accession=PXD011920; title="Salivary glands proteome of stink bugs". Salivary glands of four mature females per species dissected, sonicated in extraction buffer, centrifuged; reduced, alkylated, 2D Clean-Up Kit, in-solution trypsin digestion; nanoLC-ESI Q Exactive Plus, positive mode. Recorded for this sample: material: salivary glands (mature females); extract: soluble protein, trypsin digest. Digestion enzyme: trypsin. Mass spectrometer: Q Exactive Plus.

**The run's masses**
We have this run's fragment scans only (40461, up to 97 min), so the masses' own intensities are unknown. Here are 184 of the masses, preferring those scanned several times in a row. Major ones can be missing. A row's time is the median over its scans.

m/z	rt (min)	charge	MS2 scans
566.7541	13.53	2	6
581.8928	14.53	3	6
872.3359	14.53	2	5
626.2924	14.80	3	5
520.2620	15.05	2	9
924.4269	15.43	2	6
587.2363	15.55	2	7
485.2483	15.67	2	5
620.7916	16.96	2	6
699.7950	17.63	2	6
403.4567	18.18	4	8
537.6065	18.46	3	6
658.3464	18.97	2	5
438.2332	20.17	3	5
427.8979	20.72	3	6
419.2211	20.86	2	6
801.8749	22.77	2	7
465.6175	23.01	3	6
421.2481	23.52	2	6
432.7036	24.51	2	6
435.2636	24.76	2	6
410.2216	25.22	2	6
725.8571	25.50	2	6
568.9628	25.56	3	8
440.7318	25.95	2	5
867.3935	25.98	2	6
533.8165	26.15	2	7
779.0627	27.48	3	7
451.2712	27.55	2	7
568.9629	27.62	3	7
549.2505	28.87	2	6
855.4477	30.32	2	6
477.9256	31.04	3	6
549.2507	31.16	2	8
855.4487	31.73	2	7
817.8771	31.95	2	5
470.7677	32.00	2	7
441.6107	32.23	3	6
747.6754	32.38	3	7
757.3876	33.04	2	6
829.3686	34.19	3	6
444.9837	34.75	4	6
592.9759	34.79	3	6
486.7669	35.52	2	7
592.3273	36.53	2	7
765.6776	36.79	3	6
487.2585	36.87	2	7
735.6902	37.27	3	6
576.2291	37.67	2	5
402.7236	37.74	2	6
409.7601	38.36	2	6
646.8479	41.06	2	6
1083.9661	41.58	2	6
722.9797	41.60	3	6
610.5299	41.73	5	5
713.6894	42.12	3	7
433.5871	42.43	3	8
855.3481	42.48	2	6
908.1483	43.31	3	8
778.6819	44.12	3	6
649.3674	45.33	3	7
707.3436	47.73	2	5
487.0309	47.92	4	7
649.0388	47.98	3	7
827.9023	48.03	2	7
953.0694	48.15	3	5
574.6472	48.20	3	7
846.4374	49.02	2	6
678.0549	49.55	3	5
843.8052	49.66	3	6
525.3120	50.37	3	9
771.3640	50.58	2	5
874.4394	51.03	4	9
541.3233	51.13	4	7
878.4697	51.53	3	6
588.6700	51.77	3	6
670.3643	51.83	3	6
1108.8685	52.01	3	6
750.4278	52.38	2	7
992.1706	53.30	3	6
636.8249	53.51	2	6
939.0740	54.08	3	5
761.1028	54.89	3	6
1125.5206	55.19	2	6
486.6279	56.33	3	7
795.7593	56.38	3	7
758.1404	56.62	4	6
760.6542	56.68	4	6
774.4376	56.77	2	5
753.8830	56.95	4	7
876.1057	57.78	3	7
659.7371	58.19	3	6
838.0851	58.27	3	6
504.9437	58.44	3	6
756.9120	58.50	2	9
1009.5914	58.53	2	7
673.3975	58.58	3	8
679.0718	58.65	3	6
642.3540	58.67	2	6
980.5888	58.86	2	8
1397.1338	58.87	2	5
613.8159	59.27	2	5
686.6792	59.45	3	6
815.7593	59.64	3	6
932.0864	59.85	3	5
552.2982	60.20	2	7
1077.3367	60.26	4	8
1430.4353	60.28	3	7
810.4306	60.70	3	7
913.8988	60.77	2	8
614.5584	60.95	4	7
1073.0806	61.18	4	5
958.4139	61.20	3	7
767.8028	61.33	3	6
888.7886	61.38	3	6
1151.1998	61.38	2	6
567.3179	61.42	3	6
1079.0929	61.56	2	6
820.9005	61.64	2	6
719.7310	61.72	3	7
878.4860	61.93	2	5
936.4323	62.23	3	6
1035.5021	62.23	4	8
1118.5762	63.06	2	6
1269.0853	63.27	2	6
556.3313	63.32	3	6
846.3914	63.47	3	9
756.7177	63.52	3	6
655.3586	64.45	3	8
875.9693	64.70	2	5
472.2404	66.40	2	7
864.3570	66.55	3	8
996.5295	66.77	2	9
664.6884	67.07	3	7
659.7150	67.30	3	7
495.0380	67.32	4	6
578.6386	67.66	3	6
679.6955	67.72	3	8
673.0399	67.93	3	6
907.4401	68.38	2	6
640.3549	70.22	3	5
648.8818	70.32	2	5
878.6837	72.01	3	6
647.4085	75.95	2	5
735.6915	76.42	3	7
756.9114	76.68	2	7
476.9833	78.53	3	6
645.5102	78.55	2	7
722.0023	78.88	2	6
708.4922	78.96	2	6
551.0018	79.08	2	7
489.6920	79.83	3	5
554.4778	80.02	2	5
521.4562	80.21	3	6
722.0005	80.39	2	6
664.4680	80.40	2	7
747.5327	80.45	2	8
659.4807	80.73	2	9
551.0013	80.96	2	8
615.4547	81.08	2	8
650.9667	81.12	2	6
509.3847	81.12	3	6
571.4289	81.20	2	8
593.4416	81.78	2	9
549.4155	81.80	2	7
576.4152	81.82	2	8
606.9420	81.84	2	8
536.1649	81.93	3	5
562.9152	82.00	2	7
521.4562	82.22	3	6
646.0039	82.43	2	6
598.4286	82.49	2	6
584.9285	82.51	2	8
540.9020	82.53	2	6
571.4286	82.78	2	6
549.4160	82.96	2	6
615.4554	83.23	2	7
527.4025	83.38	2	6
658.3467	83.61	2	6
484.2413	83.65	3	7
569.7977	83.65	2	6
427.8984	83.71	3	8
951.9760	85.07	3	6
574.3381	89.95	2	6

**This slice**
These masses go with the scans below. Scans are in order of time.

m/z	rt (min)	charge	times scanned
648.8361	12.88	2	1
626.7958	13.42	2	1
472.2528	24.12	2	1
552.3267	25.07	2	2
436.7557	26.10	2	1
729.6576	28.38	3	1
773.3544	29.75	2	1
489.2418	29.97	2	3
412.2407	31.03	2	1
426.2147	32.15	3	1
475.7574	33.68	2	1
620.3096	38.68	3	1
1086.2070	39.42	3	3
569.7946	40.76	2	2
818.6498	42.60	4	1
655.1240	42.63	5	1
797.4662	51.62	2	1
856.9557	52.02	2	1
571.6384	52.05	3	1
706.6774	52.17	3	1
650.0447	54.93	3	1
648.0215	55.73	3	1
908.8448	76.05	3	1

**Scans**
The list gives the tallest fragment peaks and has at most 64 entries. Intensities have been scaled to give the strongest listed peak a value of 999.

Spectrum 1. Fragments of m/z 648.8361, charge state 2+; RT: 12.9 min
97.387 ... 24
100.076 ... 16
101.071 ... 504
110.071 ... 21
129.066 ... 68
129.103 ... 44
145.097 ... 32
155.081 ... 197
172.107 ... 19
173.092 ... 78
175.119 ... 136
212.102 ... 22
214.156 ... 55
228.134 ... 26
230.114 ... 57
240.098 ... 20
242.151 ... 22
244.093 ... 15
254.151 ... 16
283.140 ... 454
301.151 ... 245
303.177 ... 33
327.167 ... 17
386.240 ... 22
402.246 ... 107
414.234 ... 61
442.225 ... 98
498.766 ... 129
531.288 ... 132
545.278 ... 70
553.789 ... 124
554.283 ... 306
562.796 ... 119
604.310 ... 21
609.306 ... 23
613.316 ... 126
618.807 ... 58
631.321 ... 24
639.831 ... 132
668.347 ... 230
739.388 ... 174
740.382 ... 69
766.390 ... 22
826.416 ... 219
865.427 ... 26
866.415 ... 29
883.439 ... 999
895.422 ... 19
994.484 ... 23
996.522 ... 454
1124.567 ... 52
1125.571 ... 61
Fragment assignments: y8 = 883.439 | immonium Q = 101.071 | b3-H2O = 283.140 | y9 = 996.522 | y10-NH3++ = 554.283 | b3 = 301.151 | y5 = 668.347 | y7 = 826.416 | b2-H2O = 155.081 | y6 = 739.388 | y1 = 175.119 | precursor-H2O++ = 639.831 | y4 = 531.288 | y9++ = 498.766 | y11++ = 613.316 | y10-H2O++ = 553.789 | y10++ = 562.796 | y3 = 402.246 | y8++ = 442.225 | b2 = 173.092 | y10 isotope = 1125.571 | b4 = 414.234 | TQ internal = 230.114 | QL-CO internal = 214.156 | y10 = 1124.567 | y2 = 303.177 | a2 = 145.097 | y8-NH3 = 866.415 | VQ internal = 228.134 | y8-H2O = 865.427 | b10 = 994.484 | QL internal = 242.151 | b8 = 766.390 | TQ-H2O internal = 212.102 | a4 = 386.240 | immonium H = 110.071 | y11-H2O++ = 604.310 | b9 = 895.422
Call: ATQLGSAHEVQR, probability 99%

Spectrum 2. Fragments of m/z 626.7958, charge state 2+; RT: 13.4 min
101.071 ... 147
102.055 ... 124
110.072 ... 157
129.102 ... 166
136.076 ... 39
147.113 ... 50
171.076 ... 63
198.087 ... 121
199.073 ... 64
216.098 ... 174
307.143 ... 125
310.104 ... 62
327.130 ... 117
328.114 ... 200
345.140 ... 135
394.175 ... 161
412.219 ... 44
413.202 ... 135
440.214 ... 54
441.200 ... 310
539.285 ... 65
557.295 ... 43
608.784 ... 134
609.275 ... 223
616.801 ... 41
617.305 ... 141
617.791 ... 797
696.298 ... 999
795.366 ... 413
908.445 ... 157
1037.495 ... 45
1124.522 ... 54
Fragment assignments: y6 = 696.298 | precursor-H2O++ = 617.791 | y7 = 795.366 | b4-NH3 = 441.200 | b3-NH3 = 328.114 | b2 = 216.098 | y1-H2O = 129.102 | y3 = 394.175 | y8 = 908.445 | a1 = 101.071 | b3 = 345.140 | y2 = 307.143 | immonium E = 102.055 | b2-H2O = 198.087 | b3-H2O = 327.130 | b5-H2O = 539.285 | b2-NH3 = 199.073 | b4-H2O = 440.214 | y10 = 1124.522 | y1 = 147.113 | y9 = 1037.495 | b5 = 557.295
Call: QSELVSSQSC[Carbamidomethyl]K, probability 99%

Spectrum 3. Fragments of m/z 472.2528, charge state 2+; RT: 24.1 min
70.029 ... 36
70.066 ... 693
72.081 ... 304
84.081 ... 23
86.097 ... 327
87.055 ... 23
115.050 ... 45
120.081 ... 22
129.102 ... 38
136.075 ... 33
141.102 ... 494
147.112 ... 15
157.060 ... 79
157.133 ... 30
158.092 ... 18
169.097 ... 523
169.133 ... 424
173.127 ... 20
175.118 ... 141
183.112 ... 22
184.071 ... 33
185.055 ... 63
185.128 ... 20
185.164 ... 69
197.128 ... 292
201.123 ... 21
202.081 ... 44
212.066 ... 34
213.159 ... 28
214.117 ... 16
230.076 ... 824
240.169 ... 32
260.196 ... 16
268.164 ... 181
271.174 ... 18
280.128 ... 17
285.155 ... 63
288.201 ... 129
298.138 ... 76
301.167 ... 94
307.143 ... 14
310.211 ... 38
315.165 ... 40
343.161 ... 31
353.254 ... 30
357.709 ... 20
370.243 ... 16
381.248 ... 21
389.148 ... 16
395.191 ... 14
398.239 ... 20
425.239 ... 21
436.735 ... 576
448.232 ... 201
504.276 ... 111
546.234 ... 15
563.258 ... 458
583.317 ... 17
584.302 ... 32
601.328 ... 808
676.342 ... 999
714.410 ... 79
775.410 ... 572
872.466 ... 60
Fragment assignments: y5 = 676.342 | immonium P = 70.066 | y7++ = 436.735 | y6 = 775.410 | b2 = 169.097 | a2 = 141.102 | y4 = 563.258 | PV-CO internal = 169.133 | immonium L/I = 86.097 | immonium V = 72.081 | PV internal = 197.128 | y3 = 448.232 | b3 = 268.164 | y1 = 175.118 | y2 = 288.201 | VI-CO internal = 185.164 | y7 = 872.466 | PVI internal = 310.211 | a3 = 240.169 | a4 = 353.254 | VI internal = 213.159 | PVID internal = 425.239 | b4 = 381.248 | y1-NH3 = 158.092 | y2-NH3 = 271.174 | IDC[Carbamidomethyl] internal = 389.148 | y4-NH3 = 546.234
Call: APVIDC[Carbamidomethyl]IR, probability 90%

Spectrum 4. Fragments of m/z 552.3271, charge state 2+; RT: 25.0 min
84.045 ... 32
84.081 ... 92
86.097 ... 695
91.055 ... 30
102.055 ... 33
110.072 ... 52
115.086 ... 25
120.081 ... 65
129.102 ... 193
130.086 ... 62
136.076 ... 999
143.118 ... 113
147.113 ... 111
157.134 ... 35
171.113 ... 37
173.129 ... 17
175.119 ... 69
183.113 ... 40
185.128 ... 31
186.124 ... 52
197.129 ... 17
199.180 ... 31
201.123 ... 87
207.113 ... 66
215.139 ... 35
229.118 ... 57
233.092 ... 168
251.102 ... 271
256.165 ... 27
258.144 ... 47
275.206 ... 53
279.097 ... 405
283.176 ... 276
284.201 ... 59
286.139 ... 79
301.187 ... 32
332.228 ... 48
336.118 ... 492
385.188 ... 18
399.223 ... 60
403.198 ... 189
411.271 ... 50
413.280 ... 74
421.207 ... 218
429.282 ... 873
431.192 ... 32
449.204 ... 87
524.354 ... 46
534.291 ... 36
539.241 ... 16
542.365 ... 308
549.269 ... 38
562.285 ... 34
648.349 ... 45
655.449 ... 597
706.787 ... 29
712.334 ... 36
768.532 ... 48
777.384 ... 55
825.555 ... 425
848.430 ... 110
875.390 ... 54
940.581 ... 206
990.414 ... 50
Fragment assignments: immonium Y = 136.076 | y4 = 429.282 | immonium L/I = 86.097 | y6 = 655.449 | b3 = 336.118 | y8 = 825.555 | b2 = 279.097 | y5 = 542.365 | PGK internal = 283.176 | a2 = 251.102 | a4 = 421.207 | y9 = 940.581 | y1-H2O = 129.102 | GI-CO internal = 143.118 | y1 = 147.113 | immonium K-NH3 = 84.081 | b4 = 449.204 | DGI internal = 286.139 | y8++ = 413.280 | y1-NH3 = 130.086 | DGII internal = 399.223 | y2 = 275.206 | GK internal = 186.124 | y4-H2O = 411.271 | y7 = 768.532 | y3 = 332.228 | GI internal = 171.113 | a5 = 534.291 | b5 = 562.285 | b4-H2O = 431.192
Call: YDGIILPGKK, probability 99%

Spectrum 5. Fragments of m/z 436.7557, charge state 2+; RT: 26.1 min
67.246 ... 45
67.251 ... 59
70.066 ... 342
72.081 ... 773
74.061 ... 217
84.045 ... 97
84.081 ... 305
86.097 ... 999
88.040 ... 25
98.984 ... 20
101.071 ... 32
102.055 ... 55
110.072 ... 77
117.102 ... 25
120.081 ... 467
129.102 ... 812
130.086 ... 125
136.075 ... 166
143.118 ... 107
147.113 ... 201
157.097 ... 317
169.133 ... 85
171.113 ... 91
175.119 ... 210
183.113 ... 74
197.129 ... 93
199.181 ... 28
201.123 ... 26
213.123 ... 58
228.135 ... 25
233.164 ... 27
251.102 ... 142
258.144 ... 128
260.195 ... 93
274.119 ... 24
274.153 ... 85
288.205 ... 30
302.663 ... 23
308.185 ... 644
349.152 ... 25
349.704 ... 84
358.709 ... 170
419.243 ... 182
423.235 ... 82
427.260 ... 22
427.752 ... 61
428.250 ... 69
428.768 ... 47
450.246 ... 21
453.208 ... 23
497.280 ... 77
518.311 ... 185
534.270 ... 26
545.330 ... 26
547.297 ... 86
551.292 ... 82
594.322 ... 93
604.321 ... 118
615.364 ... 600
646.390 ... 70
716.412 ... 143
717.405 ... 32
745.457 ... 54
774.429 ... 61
Fragment assignments: immonium L/I = 86.097 | a2 = 129.102 | immonium V = 72.081 | y5++ = 308.185 | y5 = 615.364 | immonium P = 70.066 | b2 = 157.097 | immonium T = 74.061 | y1 = 175.119 | y4 = 518.311 | y3 = 419.243 | y6++ = 358.709 | y6 = 716.412 | b3 = 258.144 | PV internal = 197.129 | PV-CO internal = 169.133 | y6-H2O++ = 349.704 | VT-H2O internal = 183.113 | precursor-H2O++ = 427.752 | y2 = 288.205 | VT internal = 201.123
Call: GVTPVMIR, probability 50%; alternatively GVTPVMLR, probability 50%

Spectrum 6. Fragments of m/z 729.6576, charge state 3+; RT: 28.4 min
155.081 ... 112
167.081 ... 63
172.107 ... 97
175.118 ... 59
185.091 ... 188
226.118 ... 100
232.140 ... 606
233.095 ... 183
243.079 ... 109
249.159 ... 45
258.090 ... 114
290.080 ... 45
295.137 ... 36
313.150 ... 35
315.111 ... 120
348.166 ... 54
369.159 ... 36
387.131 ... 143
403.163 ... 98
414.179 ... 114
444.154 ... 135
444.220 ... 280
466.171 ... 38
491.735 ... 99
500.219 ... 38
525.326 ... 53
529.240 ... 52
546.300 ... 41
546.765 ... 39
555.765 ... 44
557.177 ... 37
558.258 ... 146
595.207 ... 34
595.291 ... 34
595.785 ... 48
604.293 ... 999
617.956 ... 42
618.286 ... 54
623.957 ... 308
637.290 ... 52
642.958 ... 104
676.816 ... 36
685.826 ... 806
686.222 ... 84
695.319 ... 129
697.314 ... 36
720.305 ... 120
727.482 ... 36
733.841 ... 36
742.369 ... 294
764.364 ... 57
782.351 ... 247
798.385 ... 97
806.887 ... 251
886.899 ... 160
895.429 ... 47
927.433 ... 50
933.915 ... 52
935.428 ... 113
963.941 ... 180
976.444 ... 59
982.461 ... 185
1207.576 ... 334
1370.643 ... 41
Fragment assignments: y11++ = 604.293 | y12++ = 685.826 | y2 = 232.140 | y11 = 1207.576 | y16+++ = 623.957 | y13++ = 742.369 | y4 = 444.220 | y14++ = 806.887 | y7 = 782.351 | y9 = 982.461 | a2 = 233.095 | y17++ = 963.941 | y15++ = 886.899 | y5 = 558.258 | PC[Carbamidomethyl]E internal = 387.131 | GPC[Carbamidomethyl]E internal = 444.154 | y6 = 695.319 | GPC[Carbamidomethyl] internal = 315.111 | PC[Carbamidomethyl] internal = 258.090 | y16++ = 935.428 | GP internal = 155.081 | b2-H2O = 243.079 | y17+++ = 642.958 | PQ internal = 226.118 | y9++ = 491.735 | C[Carbamidomethyl]EI internal = 403.163 | y14-NH3++ = 798.385 | b6-H2O = 686.222 | y1 = 175.118 | y6++ = 348.166 | y11-NH3++ = 595.785 | y8 = 895.429 | C[Carbamidomethyl]E internal = 290.080 | y10++ = 555.765 | y12 = 1370.643 | y10-H2O++ = 546.765 | PC[Carbamidomethyl]EI internal = 500.219 | b5-H2O = 557.177 | y13-NH3++ = 733.841 | y12-H2O++ = 676.816 | PQS-H2O internal = 295.137 | PQS internal = 313.150 | y11-H2O++ = 595.291
Call: EMGPC[Carbamidomethyl]EIYPQSISHNPN[Deamidated]GR, probability 99%

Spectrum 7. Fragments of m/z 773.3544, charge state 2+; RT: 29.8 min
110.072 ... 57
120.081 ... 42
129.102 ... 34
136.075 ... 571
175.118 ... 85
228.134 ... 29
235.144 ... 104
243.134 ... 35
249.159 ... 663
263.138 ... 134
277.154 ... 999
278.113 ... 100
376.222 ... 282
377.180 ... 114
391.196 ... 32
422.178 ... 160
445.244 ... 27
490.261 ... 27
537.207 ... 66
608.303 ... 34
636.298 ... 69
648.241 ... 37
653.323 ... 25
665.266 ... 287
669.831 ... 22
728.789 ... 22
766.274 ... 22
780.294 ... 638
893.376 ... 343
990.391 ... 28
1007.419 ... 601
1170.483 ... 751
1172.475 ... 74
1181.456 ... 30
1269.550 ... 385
Fragment assignments: b2 = 277.154 | y9 = 1170.483 | a2 = 249.159 | y6 = 780.294 | y8 = 1007.419 | immonium Y = 136.075 | y10 = 1269.550 | y7 = 893.376 | y5 = 665.266 | b3 = 376.222 | y3 = 422.178 | YV internal = 263.138 | VYN internal = 377.180 | YV-CO internal = 235.144 | YN internal = 278.113 | y1 = 175.118 | b5-NH3 = 636.298 | y4 = 537.207 | y5-NH3 = 648.241 | YNI internal = 391.196 | NI internal = 228.134 | y8-NH3 = 990.391 | b5 = 653.323
Call: LYVYNIDQDSC[Carbamidomethyl]R, probability 99%

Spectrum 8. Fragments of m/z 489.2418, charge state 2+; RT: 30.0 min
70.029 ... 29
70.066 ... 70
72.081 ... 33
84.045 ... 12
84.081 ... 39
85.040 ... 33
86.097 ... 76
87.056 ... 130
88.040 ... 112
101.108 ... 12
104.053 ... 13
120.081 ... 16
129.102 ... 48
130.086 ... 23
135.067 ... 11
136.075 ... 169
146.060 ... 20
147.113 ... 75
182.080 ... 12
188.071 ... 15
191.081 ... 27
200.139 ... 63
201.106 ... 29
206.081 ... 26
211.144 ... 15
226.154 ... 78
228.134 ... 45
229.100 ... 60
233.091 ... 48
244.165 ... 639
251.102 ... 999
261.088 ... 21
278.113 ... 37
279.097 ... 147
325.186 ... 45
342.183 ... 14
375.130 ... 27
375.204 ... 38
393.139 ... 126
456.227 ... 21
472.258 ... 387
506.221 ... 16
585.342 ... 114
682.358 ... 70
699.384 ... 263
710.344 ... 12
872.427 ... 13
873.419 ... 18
Fragment assignments: a2 = 251.102 | y2 = 244.165 | y4 = 472.258 | y6 = 699.384 | immonium Y = 136.075 | b2 = 279.097 | immonium N = 87.056 | b3 = 393.139 | y5 = 585.342 | a1 = 88.040 | y2-H2O = 226.154 | immonium L/I = 86.097 | y1 = 147.113 | immonium P = 70.066 | y6-NH3 = 682.358 | NL-CO internal = 200.139 | PM internal = 229.100 | y1-H2O = 129.102 | NLP internal = 325.186 | NL internal = 228.134 | immonium K-NH3 = 84.081 | y3 = 375.204 | YN internal = 278.113 | PM-CO internal = 201.106 | b3-H2O = 375.130 | y1-NH3 = 130.086 | NLPM internal = 456.227 | b2-H2O = 261.088 | b4 = 506.221 | LP internal = 211.144 | LPM internal = 342.183 | immonium M = 104.053 | immonium K = 101.108
Call: DYNLPMPK, probability 99%

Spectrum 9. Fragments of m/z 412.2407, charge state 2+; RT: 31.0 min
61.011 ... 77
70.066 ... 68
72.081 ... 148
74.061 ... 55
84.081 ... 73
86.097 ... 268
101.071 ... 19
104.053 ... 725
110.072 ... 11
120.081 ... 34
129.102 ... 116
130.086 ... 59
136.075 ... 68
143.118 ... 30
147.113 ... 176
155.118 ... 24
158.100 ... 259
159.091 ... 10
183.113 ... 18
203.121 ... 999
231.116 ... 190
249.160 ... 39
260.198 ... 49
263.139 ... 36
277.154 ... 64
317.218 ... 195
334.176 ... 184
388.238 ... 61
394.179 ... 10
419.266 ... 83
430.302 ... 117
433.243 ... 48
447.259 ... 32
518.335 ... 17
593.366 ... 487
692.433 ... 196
Fragment assignments: a2 = 203.121 | immonium M = 104.053 | y5 = 593.366 | immonium L/I = 86.097 | y6 = 692.433 | y3 = 317.218 | b2 = 231.116 | YLG internal = 334.176 | y1 = 147.113 | immonium V = 72.081 | y4 = 430.302 | y1-H2O = 129.102 | immonium K-NH3 = 84.081 | immonium Y = 136.075 | YL internal = 277.154 | y1-NH3 = 130.086 | y2 = 260.198 | VYLG internal = 433.243 | YL-CO internal = 249.160 | VY internal = 263.139 | YLGI internal = 447.259 | b3 = 394.179
Call: MVYLGIK, probability 98%

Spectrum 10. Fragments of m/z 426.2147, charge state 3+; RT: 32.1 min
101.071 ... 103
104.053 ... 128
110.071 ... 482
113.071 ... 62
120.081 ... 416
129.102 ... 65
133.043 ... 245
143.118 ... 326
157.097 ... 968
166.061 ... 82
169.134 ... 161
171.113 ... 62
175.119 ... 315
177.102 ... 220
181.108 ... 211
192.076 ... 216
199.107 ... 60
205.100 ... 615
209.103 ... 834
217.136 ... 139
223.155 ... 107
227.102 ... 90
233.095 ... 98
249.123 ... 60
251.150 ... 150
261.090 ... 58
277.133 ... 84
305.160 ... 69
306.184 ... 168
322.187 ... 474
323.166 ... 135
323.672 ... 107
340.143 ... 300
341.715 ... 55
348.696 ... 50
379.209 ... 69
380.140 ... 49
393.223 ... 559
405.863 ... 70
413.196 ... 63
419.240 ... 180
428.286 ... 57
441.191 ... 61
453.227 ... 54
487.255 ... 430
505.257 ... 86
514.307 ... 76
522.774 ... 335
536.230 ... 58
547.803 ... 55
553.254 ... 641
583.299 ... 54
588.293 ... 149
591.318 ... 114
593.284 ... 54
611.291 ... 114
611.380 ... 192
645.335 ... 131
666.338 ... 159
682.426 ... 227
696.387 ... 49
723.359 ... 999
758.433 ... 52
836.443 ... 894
Fragment assignments: y6 = 723.359 | y7 = 836.443 | AH internal = 209.103 | y4 = 553.254 | a2 = 205.100 | y3 = 393.223 | immonium H = 110.071 | y2 = 322.187 | y8++ = 487.255 | immonium F = 120.081 | y9++ = 522.774 | LG-CO internal = 143.118 | y1 = 175.119 | MAH internal = 340.143 | immonium C(cam) = 133.043 | AH-CO internal = 181.108 | y5 = 666.338 | HL internal = 251.150 | y10++ = 588.293 | immonium M = 104.053 | b6 = 611.291 | HL-CO internal = 223.155 | b2 = 233.095 | y4++ = 277.133 | y2-NH3 = 305.160 | AHLG internal = 379.209 | a4 = 413.196 | LG internal = 171.113 | b4 = 441.191 | y4-NH3 = 536.230 | MAHL internal = 453.227 | b6-H2O = 593.284 | a6 = 583.299
Call: TMAHLGLC[Carbamidomethyl]AFR, probability 99%

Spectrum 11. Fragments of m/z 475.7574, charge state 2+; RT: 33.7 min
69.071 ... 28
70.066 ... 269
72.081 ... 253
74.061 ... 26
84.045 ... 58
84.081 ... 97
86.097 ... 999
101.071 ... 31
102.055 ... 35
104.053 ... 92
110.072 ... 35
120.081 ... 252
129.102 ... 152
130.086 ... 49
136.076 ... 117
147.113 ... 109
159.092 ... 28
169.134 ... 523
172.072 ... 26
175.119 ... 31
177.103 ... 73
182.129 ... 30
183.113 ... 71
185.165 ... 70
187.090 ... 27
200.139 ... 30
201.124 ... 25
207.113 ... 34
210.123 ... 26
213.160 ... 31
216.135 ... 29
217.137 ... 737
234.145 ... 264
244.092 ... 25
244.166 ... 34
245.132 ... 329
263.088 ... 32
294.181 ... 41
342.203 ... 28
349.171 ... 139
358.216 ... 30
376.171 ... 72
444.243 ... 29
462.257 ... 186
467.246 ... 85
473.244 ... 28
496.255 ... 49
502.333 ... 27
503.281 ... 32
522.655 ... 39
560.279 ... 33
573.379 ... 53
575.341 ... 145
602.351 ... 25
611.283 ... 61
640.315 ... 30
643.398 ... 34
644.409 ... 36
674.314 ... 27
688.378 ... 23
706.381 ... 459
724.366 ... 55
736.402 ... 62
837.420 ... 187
Fragment assignments: immonium L/I = 86.097 | a2 = 217.137 | y6 = 706.381 | b2 = 245.132 | y2 = 234.145 | y7 = 837.420 | y4 = 462.257 | y1-H2O = 129.102 | y5 = 575.341 | y3 = 349.171 | y1 = 147.113 | immonium K-NH3 = 84.081 | immonium M = 104.053 | precursor-NH3++ = 467.246 | b3 = 376.171 | y1-NH3 = 130.086 | MM internal = 263.088 | MIL internal = 358.216 | y2-H2O = 216.135 | y4-H2O = 444.243 | MILD internal = 473.244 | ILD internal = 342.203 | y6-H2O = 688.378
Call: IMMILDSK, probability 99%

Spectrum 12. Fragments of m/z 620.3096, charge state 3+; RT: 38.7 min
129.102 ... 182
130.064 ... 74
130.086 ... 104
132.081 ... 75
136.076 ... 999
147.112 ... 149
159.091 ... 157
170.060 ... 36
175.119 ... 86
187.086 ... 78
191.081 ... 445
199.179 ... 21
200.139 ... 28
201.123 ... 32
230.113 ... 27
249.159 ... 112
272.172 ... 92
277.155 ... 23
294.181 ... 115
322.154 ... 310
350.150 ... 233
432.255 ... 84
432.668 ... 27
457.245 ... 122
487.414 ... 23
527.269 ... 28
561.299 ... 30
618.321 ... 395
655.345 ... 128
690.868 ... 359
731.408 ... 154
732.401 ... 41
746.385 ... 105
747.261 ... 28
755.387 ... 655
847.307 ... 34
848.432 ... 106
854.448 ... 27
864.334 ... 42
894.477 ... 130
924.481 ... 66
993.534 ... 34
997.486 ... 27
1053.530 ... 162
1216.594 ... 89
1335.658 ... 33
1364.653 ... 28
Fragment assignments: immonium Y = 136.076 | y13++ = 755.387 | y10-NH3++ = 618.321 | y12++ = 690.868 | a2 = 322.154 | b2 = 350.150 | y1-H2O = 129.102 | immonium W = 159.091 | y1 = 147.112 | y11++ = 655.345 | y3 = 457.245 | y2 = 294.181 | y14++ = 848.432 | y13-H2O++ = 746.385 | y1-NH3 = 130.086 | VT internal = 201.123 | y8 = 997.486 | y2-NH3 = 277.155
Call: YWEAGVRPQVTDYFK, probability 99%

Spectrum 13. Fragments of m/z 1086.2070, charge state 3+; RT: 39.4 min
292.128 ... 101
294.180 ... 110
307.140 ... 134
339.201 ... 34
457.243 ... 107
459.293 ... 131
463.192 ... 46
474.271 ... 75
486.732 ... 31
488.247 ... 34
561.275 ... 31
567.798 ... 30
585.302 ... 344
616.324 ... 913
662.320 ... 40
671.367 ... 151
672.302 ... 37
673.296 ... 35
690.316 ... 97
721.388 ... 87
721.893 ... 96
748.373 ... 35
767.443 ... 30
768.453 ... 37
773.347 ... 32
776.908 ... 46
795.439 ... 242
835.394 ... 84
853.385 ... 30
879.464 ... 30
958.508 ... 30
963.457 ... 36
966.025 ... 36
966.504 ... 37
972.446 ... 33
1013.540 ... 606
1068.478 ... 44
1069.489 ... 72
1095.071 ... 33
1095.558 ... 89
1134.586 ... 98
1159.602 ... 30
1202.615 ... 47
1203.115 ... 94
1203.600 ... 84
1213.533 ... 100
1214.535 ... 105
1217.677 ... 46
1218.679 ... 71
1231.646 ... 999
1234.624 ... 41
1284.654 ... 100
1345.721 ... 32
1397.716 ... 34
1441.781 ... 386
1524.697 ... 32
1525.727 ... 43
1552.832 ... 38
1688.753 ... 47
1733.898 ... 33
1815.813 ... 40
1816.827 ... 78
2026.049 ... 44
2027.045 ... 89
Fragment assignments: y12 = 1231.646 | y12++ = 616.324 | y19++ = 1013.540 | y14 = 1441.781 | PPVYQ internal = 585.302 | y6 = 671.367 | y4 = 459.293 | PPV internal = 294.180 | YPPV internal = 457.243 | b13-NH3 = 1214.535 | YQ internal = 292.128 | b13-H2O = 1213.533 | y11 = 1134.586 | b8 = 690.316 | y14++ isotope = 721.893 | y23++ isotope = 1203.115 | y19 isotope = 2027.045 | y14++ = 721.388 | b18 isotope = 1816.827 | y23++ = 1202.615 | y15-NH3++ = 776.908 | b5 = 463.192 | y19 = 2026.049 | b12 = 1068.478 | a8 = 662.320 | b18 = 1815.813 | y15-NH3 = 1552.832 | b8-H2O = 672.302 | y9 = 966.504 | b8-NH3 = 673.296 | y27++ = 1397.716 | QPI internal = 339.201 | PVYQ internal = 488.247 | y20++ = 1095.071 | b16 = 1524.697 | PPASHA internal = 561.275 | b9 = 853.385 | y11++ = 567.798 | y8 = 879.464
Call: GGGYQGGLYSGAYPPVYQPIPPASHAPDAQIK, probability 90%

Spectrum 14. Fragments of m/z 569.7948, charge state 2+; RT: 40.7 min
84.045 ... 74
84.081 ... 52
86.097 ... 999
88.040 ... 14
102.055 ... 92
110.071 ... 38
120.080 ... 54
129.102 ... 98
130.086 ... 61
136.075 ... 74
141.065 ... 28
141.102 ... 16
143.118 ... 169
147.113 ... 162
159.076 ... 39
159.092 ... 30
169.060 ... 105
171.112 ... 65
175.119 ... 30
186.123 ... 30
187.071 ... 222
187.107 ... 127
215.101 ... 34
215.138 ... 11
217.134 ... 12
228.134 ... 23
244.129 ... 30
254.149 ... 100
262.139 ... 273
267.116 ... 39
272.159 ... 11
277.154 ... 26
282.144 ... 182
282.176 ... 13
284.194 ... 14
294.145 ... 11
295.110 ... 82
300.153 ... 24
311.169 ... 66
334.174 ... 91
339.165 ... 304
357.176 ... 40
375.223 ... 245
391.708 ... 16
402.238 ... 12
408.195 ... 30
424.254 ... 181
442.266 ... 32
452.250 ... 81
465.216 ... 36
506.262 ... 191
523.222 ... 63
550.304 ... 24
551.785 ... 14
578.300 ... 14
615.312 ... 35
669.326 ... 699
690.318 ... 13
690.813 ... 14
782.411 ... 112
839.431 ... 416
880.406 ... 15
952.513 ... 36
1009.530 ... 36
Fragment assignments: immonium L/I = 86.097 | y5 = 669.326 | y7 = 839.431 | b4-H2O = 339.165 | y2 = 262.139 | y3 = 375.223 | b2 = 187.071 | y4 = 506.262 | b3-H2O = 282.144 | GL-CO internal = 143.118 | y1 = 147.113 | y6 = 782.411 | b2-H2O = 169.060 | y1-H2O = 129.102 | a1 = 102.055 | GIY internal = 334.174 | YM internal = 295.110 | b5-H2O = 452.250 | immonium E-H2O = 84.045 | immonium Y = 136.075 | GL internal = 171.112 | YMLD internal = 523.222 | y1-NH3 = 130.086 | immonium K-NH3 = 84.081 | b4 = 357.176 | YM-CO internal = 267.116 | a2 = 159.076 | y9 = 1009.530 | GIYM internal = 465.216 | y8 = 952.513 | b6-H2O = 615.312 | y2-H2O = 244.129 | IYM internal = 408.195 | IY internal = 277.154 | b3 = 300.153 | GLG internal = 228.134 | y6++ = 391.708 | immonium D = 88.040 | LGI internal = 284.194 | a3 = 272.159
Call: EGLGIYMLDK, probability 99%

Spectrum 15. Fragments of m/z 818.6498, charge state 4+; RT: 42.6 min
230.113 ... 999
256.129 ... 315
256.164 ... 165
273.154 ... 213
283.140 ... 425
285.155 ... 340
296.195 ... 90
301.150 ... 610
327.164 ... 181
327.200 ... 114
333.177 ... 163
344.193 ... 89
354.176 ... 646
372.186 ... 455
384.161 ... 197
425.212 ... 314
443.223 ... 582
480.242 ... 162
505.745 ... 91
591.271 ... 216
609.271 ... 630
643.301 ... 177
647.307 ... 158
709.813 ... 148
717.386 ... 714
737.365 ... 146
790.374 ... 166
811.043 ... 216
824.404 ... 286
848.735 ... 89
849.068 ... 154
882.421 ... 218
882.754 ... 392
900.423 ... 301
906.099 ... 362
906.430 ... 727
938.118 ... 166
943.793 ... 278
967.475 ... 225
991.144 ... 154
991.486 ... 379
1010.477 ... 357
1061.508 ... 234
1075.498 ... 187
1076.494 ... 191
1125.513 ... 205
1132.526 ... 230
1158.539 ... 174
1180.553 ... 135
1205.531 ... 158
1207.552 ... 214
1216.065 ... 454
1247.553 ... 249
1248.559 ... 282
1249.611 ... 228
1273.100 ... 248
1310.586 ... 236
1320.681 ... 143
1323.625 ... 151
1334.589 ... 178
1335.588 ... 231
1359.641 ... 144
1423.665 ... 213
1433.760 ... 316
Fragment assignments: b3 = 230.113 | y24+++ isotope = 906.430 | b5-H2O = 354.176 | y5 = 609.271 | b4 = 301.150 | b6 = 443.223 | b5 = 372.186 | y21++ = 1216.065 | b4-H2O = 283.140 | y23+++ isotope = 882.754 | y27+++ isotope = 991.486 | y24+++ = 906.099 | y8 = 1010.477 | AAAA internal = 285.155 | b6-H2O = 425.212 | y7 = 824.404 | y25+++ = 943.793 | y11 = 1310.586 | y18++ = 1061.508 | y26+++ = 967.475 | y23+++ = 882.421 | y21+++ = 811.043 | y21-NH3++ = 1207.552 | a4 = 273.154 | y12 = 1423.665 | y9 = 1125.513 | y3 = 384.161 | y20++ = 1158.539 | AAI internal = 256.164 | y22+++ isotope = 849.068 | y27+++ = 991.144 | y6 = 737.365 | AAAI internal = 327.200 | y8++ = 505.745 | a5 = 344.193 | y22+++ = 848.735
Call: SAAAAAIATLN[Deamidated]GHGYDHLILNADWSKPQHNN, probability 95%

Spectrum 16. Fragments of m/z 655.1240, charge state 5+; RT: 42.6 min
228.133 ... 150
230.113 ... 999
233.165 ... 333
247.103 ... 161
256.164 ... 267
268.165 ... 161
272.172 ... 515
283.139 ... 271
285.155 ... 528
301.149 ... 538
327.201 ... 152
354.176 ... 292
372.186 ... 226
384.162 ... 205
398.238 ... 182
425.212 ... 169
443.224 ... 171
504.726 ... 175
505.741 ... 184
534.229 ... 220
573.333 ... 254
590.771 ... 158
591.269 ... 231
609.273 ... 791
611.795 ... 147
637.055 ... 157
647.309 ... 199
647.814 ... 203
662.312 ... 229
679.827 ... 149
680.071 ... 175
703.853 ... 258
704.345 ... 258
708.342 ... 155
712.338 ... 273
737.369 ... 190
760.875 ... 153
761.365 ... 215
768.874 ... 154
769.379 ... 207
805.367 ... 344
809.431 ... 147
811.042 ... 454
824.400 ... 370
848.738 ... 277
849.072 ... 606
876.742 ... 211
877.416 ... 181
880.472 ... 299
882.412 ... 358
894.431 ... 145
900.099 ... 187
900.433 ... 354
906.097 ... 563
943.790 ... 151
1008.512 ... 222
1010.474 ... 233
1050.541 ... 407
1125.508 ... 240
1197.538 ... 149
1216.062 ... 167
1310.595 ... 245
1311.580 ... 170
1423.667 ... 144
Same neutral mass as scan 15, in a different charge state and at about the same time. Shared peaks include that scan's y11, y12, y21++, y21+++, y22+++, y23+++, y24+++ and y25+++.
Fragment assignments: b3 = 230.113 | y5 = 609.273 | y22+++ isotope = 849.072 | y24+++ = 906.097 | b4 = 301.149 | AAAA internal = 285.155 | y21+++ = 811.042 | y7 = 824.400 | y23+++ = 882.412 | b5-H2O = 354.176 | y22+++ = 848.738 | y12++ = 712.338 | b4-H2O = 283.139 | AAI internal = 256.164 | y11 = 1310.595 | y9 = 1125.508 | y8 = 1010.474 | b5 = 372.186 | y13++ isotope = 769.379 | y3 = 384.162 | y6 = 737.369 | y8++ = 505.741 | b6 = 443.224 | b6-H2O = 425.212 | y21++ = 1216.062 | y2 = 247.103 | y13++ = 768.874 | AAAI internal = 327.201 | y25+++ = 943.790 | LN internal = 228.133 | y12 = 1423.667
Call: SAAAAAIATLN[Deamidated]GHGYDHLILNADWSKPQHNN, probability 85%; alternatively anything else, probability 15%

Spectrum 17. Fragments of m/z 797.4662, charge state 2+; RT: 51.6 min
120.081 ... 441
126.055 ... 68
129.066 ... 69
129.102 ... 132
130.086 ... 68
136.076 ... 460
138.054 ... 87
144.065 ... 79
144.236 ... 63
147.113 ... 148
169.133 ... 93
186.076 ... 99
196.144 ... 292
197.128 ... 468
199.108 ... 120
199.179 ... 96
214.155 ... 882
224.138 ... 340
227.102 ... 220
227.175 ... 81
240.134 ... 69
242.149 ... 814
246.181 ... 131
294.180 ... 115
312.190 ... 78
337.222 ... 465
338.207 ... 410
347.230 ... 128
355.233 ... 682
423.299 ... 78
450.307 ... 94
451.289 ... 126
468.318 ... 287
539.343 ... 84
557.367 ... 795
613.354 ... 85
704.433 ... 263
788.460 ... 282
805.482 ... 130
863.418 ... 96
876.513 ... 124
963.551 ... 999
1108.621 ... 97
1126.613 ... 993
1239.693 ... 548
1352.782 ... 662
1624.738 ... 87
Fragment assignments: y9 = 963.551 | y10 = 1126.613 | a2 = 214.155 | b2 = 242.149 | y5 = 557.367 | b3 = 355.233 | y12 = 1352.782 | y11 = 1239.693 | b3-H2O = 337.222 | immonium Y = 136.076 | immonium F = 120.081 | b3-NH3 = 338.207 | b2-H2O = 224.138 | b4 = 468.318 | precursor-H2O++ = 788.460 | y6 = 704.433 | y1 = 147.113 | y1-H2O = 129.102 | y2 = 246.181 | y7 = 805.482 | y3 = 347.230 | b4-NH3 = 451.289 | y8 = 876.513 | PLT-H2O internal = 294.180 | IL-CO internal = 199.179 | b4-H2O = 450.307 | IL internal = 227.175 | PLT internal = 312.190 | y1-NH3 = 130.086
Call: QILLYSATFPLTVK, probability 99%

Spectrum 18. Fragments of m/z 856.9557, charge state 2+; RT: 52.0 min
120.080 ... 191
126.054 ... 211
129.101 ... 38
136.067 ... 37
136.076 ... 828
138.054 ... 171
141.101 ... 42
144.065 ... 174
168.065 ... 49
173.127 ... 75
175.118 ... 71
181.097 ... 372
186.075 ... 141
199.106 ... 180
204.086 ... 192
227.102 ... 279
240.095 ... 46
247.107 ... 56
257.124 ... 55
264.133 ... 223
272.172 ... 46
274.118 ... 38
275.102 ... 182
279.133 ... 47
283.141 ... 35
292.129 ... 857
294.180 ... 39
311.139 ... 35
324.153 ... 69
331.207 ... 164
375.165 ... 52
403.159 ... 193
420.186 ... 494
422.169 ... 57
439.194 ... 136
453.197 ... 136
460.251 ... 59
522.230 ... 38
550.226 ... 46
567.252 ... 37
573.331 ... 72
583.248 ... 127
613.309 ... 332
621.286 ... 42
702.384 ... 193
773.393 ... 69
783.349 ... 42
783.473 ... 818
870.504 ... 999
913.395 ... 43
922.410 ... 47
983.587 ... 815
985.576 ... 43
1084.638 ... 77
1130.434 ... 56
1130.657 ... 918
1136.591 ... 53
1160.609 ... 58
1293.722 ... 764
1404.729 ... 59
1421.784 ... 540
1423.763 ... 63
Fragment assignments: y8 = 870.504 | y10 = 1130.657 | b2 = 292.129 | immonium Y = 136.076 | y7 = 783.473 | y9 = 983.587 | y11 = 1293.722 | y12 = 1421.784 | b3 = 420.186 | a2 = 264.133 | y12-H2O++ = 702.384 | b3-NH3 = 403.159 | immonium F = 120.080 | b2-NH3 = 275.102 | y3 = 331.207 | QYF internal = 439.194 | b4 = 583.248 | y5 = 573.331 | y1 = 175.118 | y4 = 460.251 | y12-NH3 = 1404.729 | QQ internal = 257.124 | b7-NH3 = 913.395 | b2-H2O = 274.118 | QQYF internal = 567.252 | YF internal = 311.139
Call: YQQYFLSPILEGVR, probability 99%

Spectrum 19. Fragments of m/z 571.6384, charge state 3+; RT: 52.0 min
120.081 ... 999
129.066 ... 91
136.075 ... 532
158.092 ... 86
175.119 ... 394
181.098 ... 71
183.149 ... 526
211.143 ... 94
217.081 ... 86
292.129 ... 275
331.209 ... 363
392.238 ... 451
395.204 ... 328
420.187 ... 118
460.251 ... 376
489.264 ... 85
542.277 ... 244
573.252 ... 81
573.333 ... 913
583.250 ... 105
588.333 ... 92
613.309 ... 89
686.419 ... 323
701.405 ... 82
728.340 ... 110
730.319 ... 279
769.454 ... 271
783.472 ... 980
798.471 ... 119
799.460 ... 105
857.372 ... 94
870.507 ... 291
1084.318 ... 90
The same neutral mass as scan 18, at another charge and at about the same time. Shared peaks include that scan's b3, b4, y1, y3, y4, y5, y7 and y8.
Fragment assignments: immonium F = 120.081 | y7 = 783.472 | y5 = 573.333 | immonium Y = 136.075 | PI-CO internal = 183.149 | y7++ = 392.238 | y1 = 175.119 | y4 = 460.251 | y3 = 331.209 | y6 = 686.419 | y8 = 870.507 | b5 = 730.319 | b2 = 292.129 | b3 = 420.187 | b4 = 583.250 | PI internal = 211.143 | y1-NH3 = 158.092
Call: YQQYFLSPILEGVR, probability 99%

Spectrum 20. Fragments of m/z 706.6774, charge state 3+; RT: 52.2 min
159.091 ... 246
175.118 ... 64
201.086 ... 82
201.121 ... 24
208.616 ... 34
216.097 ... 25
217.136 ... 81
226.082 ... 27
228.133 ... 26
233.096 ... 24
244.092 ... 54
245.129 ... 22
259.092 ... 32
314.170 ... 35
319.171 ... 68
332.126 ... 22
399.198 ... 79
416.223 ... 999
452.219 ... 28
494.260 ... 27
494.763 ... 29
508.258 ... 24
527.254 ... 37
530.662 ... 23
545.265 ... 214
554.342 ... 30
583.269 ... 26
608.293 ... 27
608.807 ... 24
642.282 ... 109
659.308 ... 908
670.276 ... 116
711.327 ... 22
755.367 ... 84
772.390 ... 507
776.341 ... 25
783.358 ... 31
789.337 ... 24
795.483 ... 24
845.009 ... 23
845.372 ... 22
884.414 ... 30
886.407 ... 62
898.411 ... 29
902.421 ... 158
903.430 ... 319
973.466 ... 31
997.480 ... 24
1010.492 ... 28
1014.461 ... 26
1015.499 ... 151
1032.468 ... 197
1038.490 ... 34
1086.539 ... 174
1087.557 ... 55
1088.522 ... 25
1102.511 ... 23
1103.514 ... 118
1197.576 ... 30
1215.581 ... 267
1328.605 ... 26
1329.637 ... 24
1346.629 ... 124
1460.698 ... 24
Fragment assignments: y4 = 416.223 | y6 = 659.308 | y7 = 772.390 | y8 = 903.430 | b10 = 1215.581 | immonium W = 159.091 | y5 = 545.265 | y9 = 1032.468 | b9 = 1086.539 | b7 = 902.421 | b8 = 1015.499 | b11 = 1346.629 | y10 = 1103.514 | y6-NH3 = 642.282 | b6-H2O = 755.367 | AE internal = 201.086 | ML-CO internal = 217.136 | y4-NH3 = 399.198 | y3 = 319.171 | y1 = 175.118 | y8-NH3 = 886.407 | NE internal = 244.092 | y5-H2O = 527.254 | ELA internal = 314.170 | y4++ = 208.616 | EE internal = 259.092 | b7-H2O = 884.414 | b10-H2O = 1197.576 | y8++ = 452.219 | b10++ = 608.293 | NE-H2O internal = 226.082 | b11-H2O = 1328.605 | y9-H2O = 1014.461 | LN internal = 228.133 | NE-CO internal = 216.097 | y11++ = 608.807 | b8++ = 508.258 | AEM internal = 332.126 | ML internal = 245.129
Call: LKDTWEELAEMLNEPGSR, probability 98%

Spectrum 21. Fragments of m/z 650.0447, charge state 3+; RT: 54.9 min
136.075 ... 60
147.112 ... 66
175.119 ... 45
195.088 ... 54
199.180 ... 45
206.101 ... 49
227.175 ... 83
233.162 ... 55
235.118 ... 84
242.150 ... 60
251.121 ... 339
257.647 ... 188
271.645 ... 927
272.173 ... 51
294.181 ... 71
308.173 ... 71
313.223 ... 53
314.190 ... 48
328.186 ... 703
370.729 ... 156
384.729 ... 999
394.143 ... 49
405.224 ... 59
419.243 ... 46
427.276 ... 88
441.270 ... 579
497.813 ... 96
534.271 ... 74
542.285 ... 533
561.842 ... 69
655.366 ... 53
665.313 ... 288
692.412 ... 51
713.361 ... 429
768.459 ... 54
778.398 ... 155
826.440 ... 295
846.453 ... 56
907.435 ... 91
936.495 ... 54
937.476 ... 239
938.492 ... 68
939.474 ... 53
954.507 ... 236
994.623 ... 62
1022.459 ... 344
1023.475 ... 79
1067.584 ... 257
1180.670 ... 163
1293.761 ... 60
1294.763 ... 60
Fragment assignments: b7++ = 384.729 | b5++ = 271.645 | b6++ = 328.186 | b8++ = 441.270 | b5 = 542.285 | y6 = 713.361 | y7 = 826.440 | y9 = 1067.584 | y8-NH3 = 937.476 | y8 = 954.507 | y10 = 1180.670 | b9++ = 497.813 | PH internal = 235.118 | IL internal = 227.175 | b3 = 308.173 | y2 = 294.181 | b10++ = 561.842 | y1 = 147.112 | b9 = 994.623 | y11 isotope = 1294.763 | LQ internal = 242.150 | y11 = 1293.761 | b4 = 405.224 | y8-H2O = 936.495 | b7 = 768.459 | b2 = 195.088 | b6 = 655.366 | IL-CO internal = 199.180
Call: HGIPHILLLQLGNTFFK, probability 99%

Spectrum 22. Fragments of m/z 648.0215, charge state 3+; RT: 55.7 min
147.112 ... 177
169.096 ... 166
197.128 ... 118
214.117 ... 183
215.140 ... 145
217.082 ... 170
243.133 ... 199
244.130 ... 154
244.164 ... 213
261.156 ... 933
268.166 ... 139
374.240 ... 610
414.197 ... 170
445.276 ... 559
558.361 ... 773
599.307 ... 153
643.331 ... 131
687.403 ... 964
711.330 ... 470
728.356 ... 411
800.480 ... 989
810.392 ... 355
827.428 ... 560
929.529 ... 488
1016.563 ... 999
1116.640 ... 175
Fragment assignments: y9 = 1016.563 | y7 = 800.480 | y6 = 687.403 | y2 = 261.156 | y5 = 558.361 | y3 = 374.240 | b8 = 827.428 | y4 = 445.276 | y8 = 929.529 | b7-NH3 = 711.330 | b7 = 728.356 | b8-NH3 = 810.392 | EL internal = 243.133 | b2 = 214.117 | y1 = 147.112 | NAEV internal = 414.197 | SE internal = 217.082 | y2-NH3 = 244.130 | b6 = 599.307 | EL-CO internal = 215.140
Call: VNSLNAEVVSELELAINK, probability 99%

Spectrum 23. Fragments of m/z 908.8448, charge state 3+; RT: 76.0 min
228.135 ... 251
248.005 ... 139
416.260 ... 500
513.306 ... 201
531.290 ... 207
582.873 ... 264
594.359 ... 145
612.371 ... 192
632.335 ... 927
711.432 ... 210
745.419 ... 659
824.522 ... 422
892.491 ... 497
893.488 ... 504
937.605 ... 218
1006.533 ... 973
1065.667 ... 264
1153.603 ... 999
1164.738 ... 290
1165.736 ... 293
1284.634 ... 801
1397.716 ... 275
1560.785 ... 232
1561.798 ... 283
Fragment assignments: y9 = 1153.603 | y8 = 1006.533 | y5 = 632.335 | y10 = 1284.634 | y6 = 745.419 | y7 isotope = 893.488 | y3 = 416.260 | y7 = 892.491 | b9 = 824.522 | b12 isotope = 1165.736 | b12 = 1164.738 | y12 isotope = 1561.798 | y11 = 1397.716 | b11 = 1065.667 | b3 = 228.135 | y12 = 1560.785 | b10 = 937.605 | b8 = 711.432 | y4 = 531.290 | b6 = 513.306 | b7 = 612.371 | b7-H2O = 594.359
Call: VGALTAVVLLQVYLMFNFITDQLR, probability 99%

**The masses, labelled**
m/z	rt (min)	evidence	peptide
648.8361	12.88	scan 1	ATQLGSAHEVQR
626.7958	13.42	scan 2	QSELVSSQSC[Carbamidomethyl]K
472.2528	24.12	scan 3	APVIDC[Carbamidomethyl]IR
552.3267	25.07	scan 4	YDGIILPGKK
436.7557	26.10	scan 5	GVTPVMIR (I or L uncertain)
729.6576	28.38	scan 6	EMGPC[Carbamidomethyl]EIYPQSISHNPN[Deamidated]GR
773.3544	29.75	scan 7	LYVYNIDQDSC[Carbamidomethyl]R
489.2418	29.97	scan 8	DYNLPMPK
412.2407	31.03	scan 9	MVYLGIK
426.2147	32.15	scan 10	TMAHLGLC[Carbamidomethyl]AFR
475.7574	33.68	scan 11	IMMILDSK
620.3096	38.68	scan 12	YWEAGVRPQVTDYFK
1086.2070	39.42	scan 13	GGGYQGGLYSGAYPPVYQPIPPASHAPDAQIK
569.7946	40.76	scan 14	EGLGIYMLDK
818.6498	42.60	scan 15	SAAAAAIATLN[Deamidated]GHGYDHLILNADWSKPQHNN
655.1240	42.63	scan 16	SAAAAAIATLN[Deamidated]GHGYDHLILNADWSKPQHNN
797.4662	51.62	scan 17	QILLYSATFPLTVK
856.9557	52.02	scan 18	YQQYFLSPILEGVR
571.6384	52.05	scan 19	YQQYFLSPILEGVR
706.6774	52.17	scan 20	LKDTWEELAEMLNEPGSR
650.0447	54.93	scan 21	HGIPHILLLQLGNTFFK
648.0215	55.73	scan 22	VNSLNAEVVSELELAINK
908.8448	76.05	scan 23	VGALTAVVLLQVYLMFNFITDQLR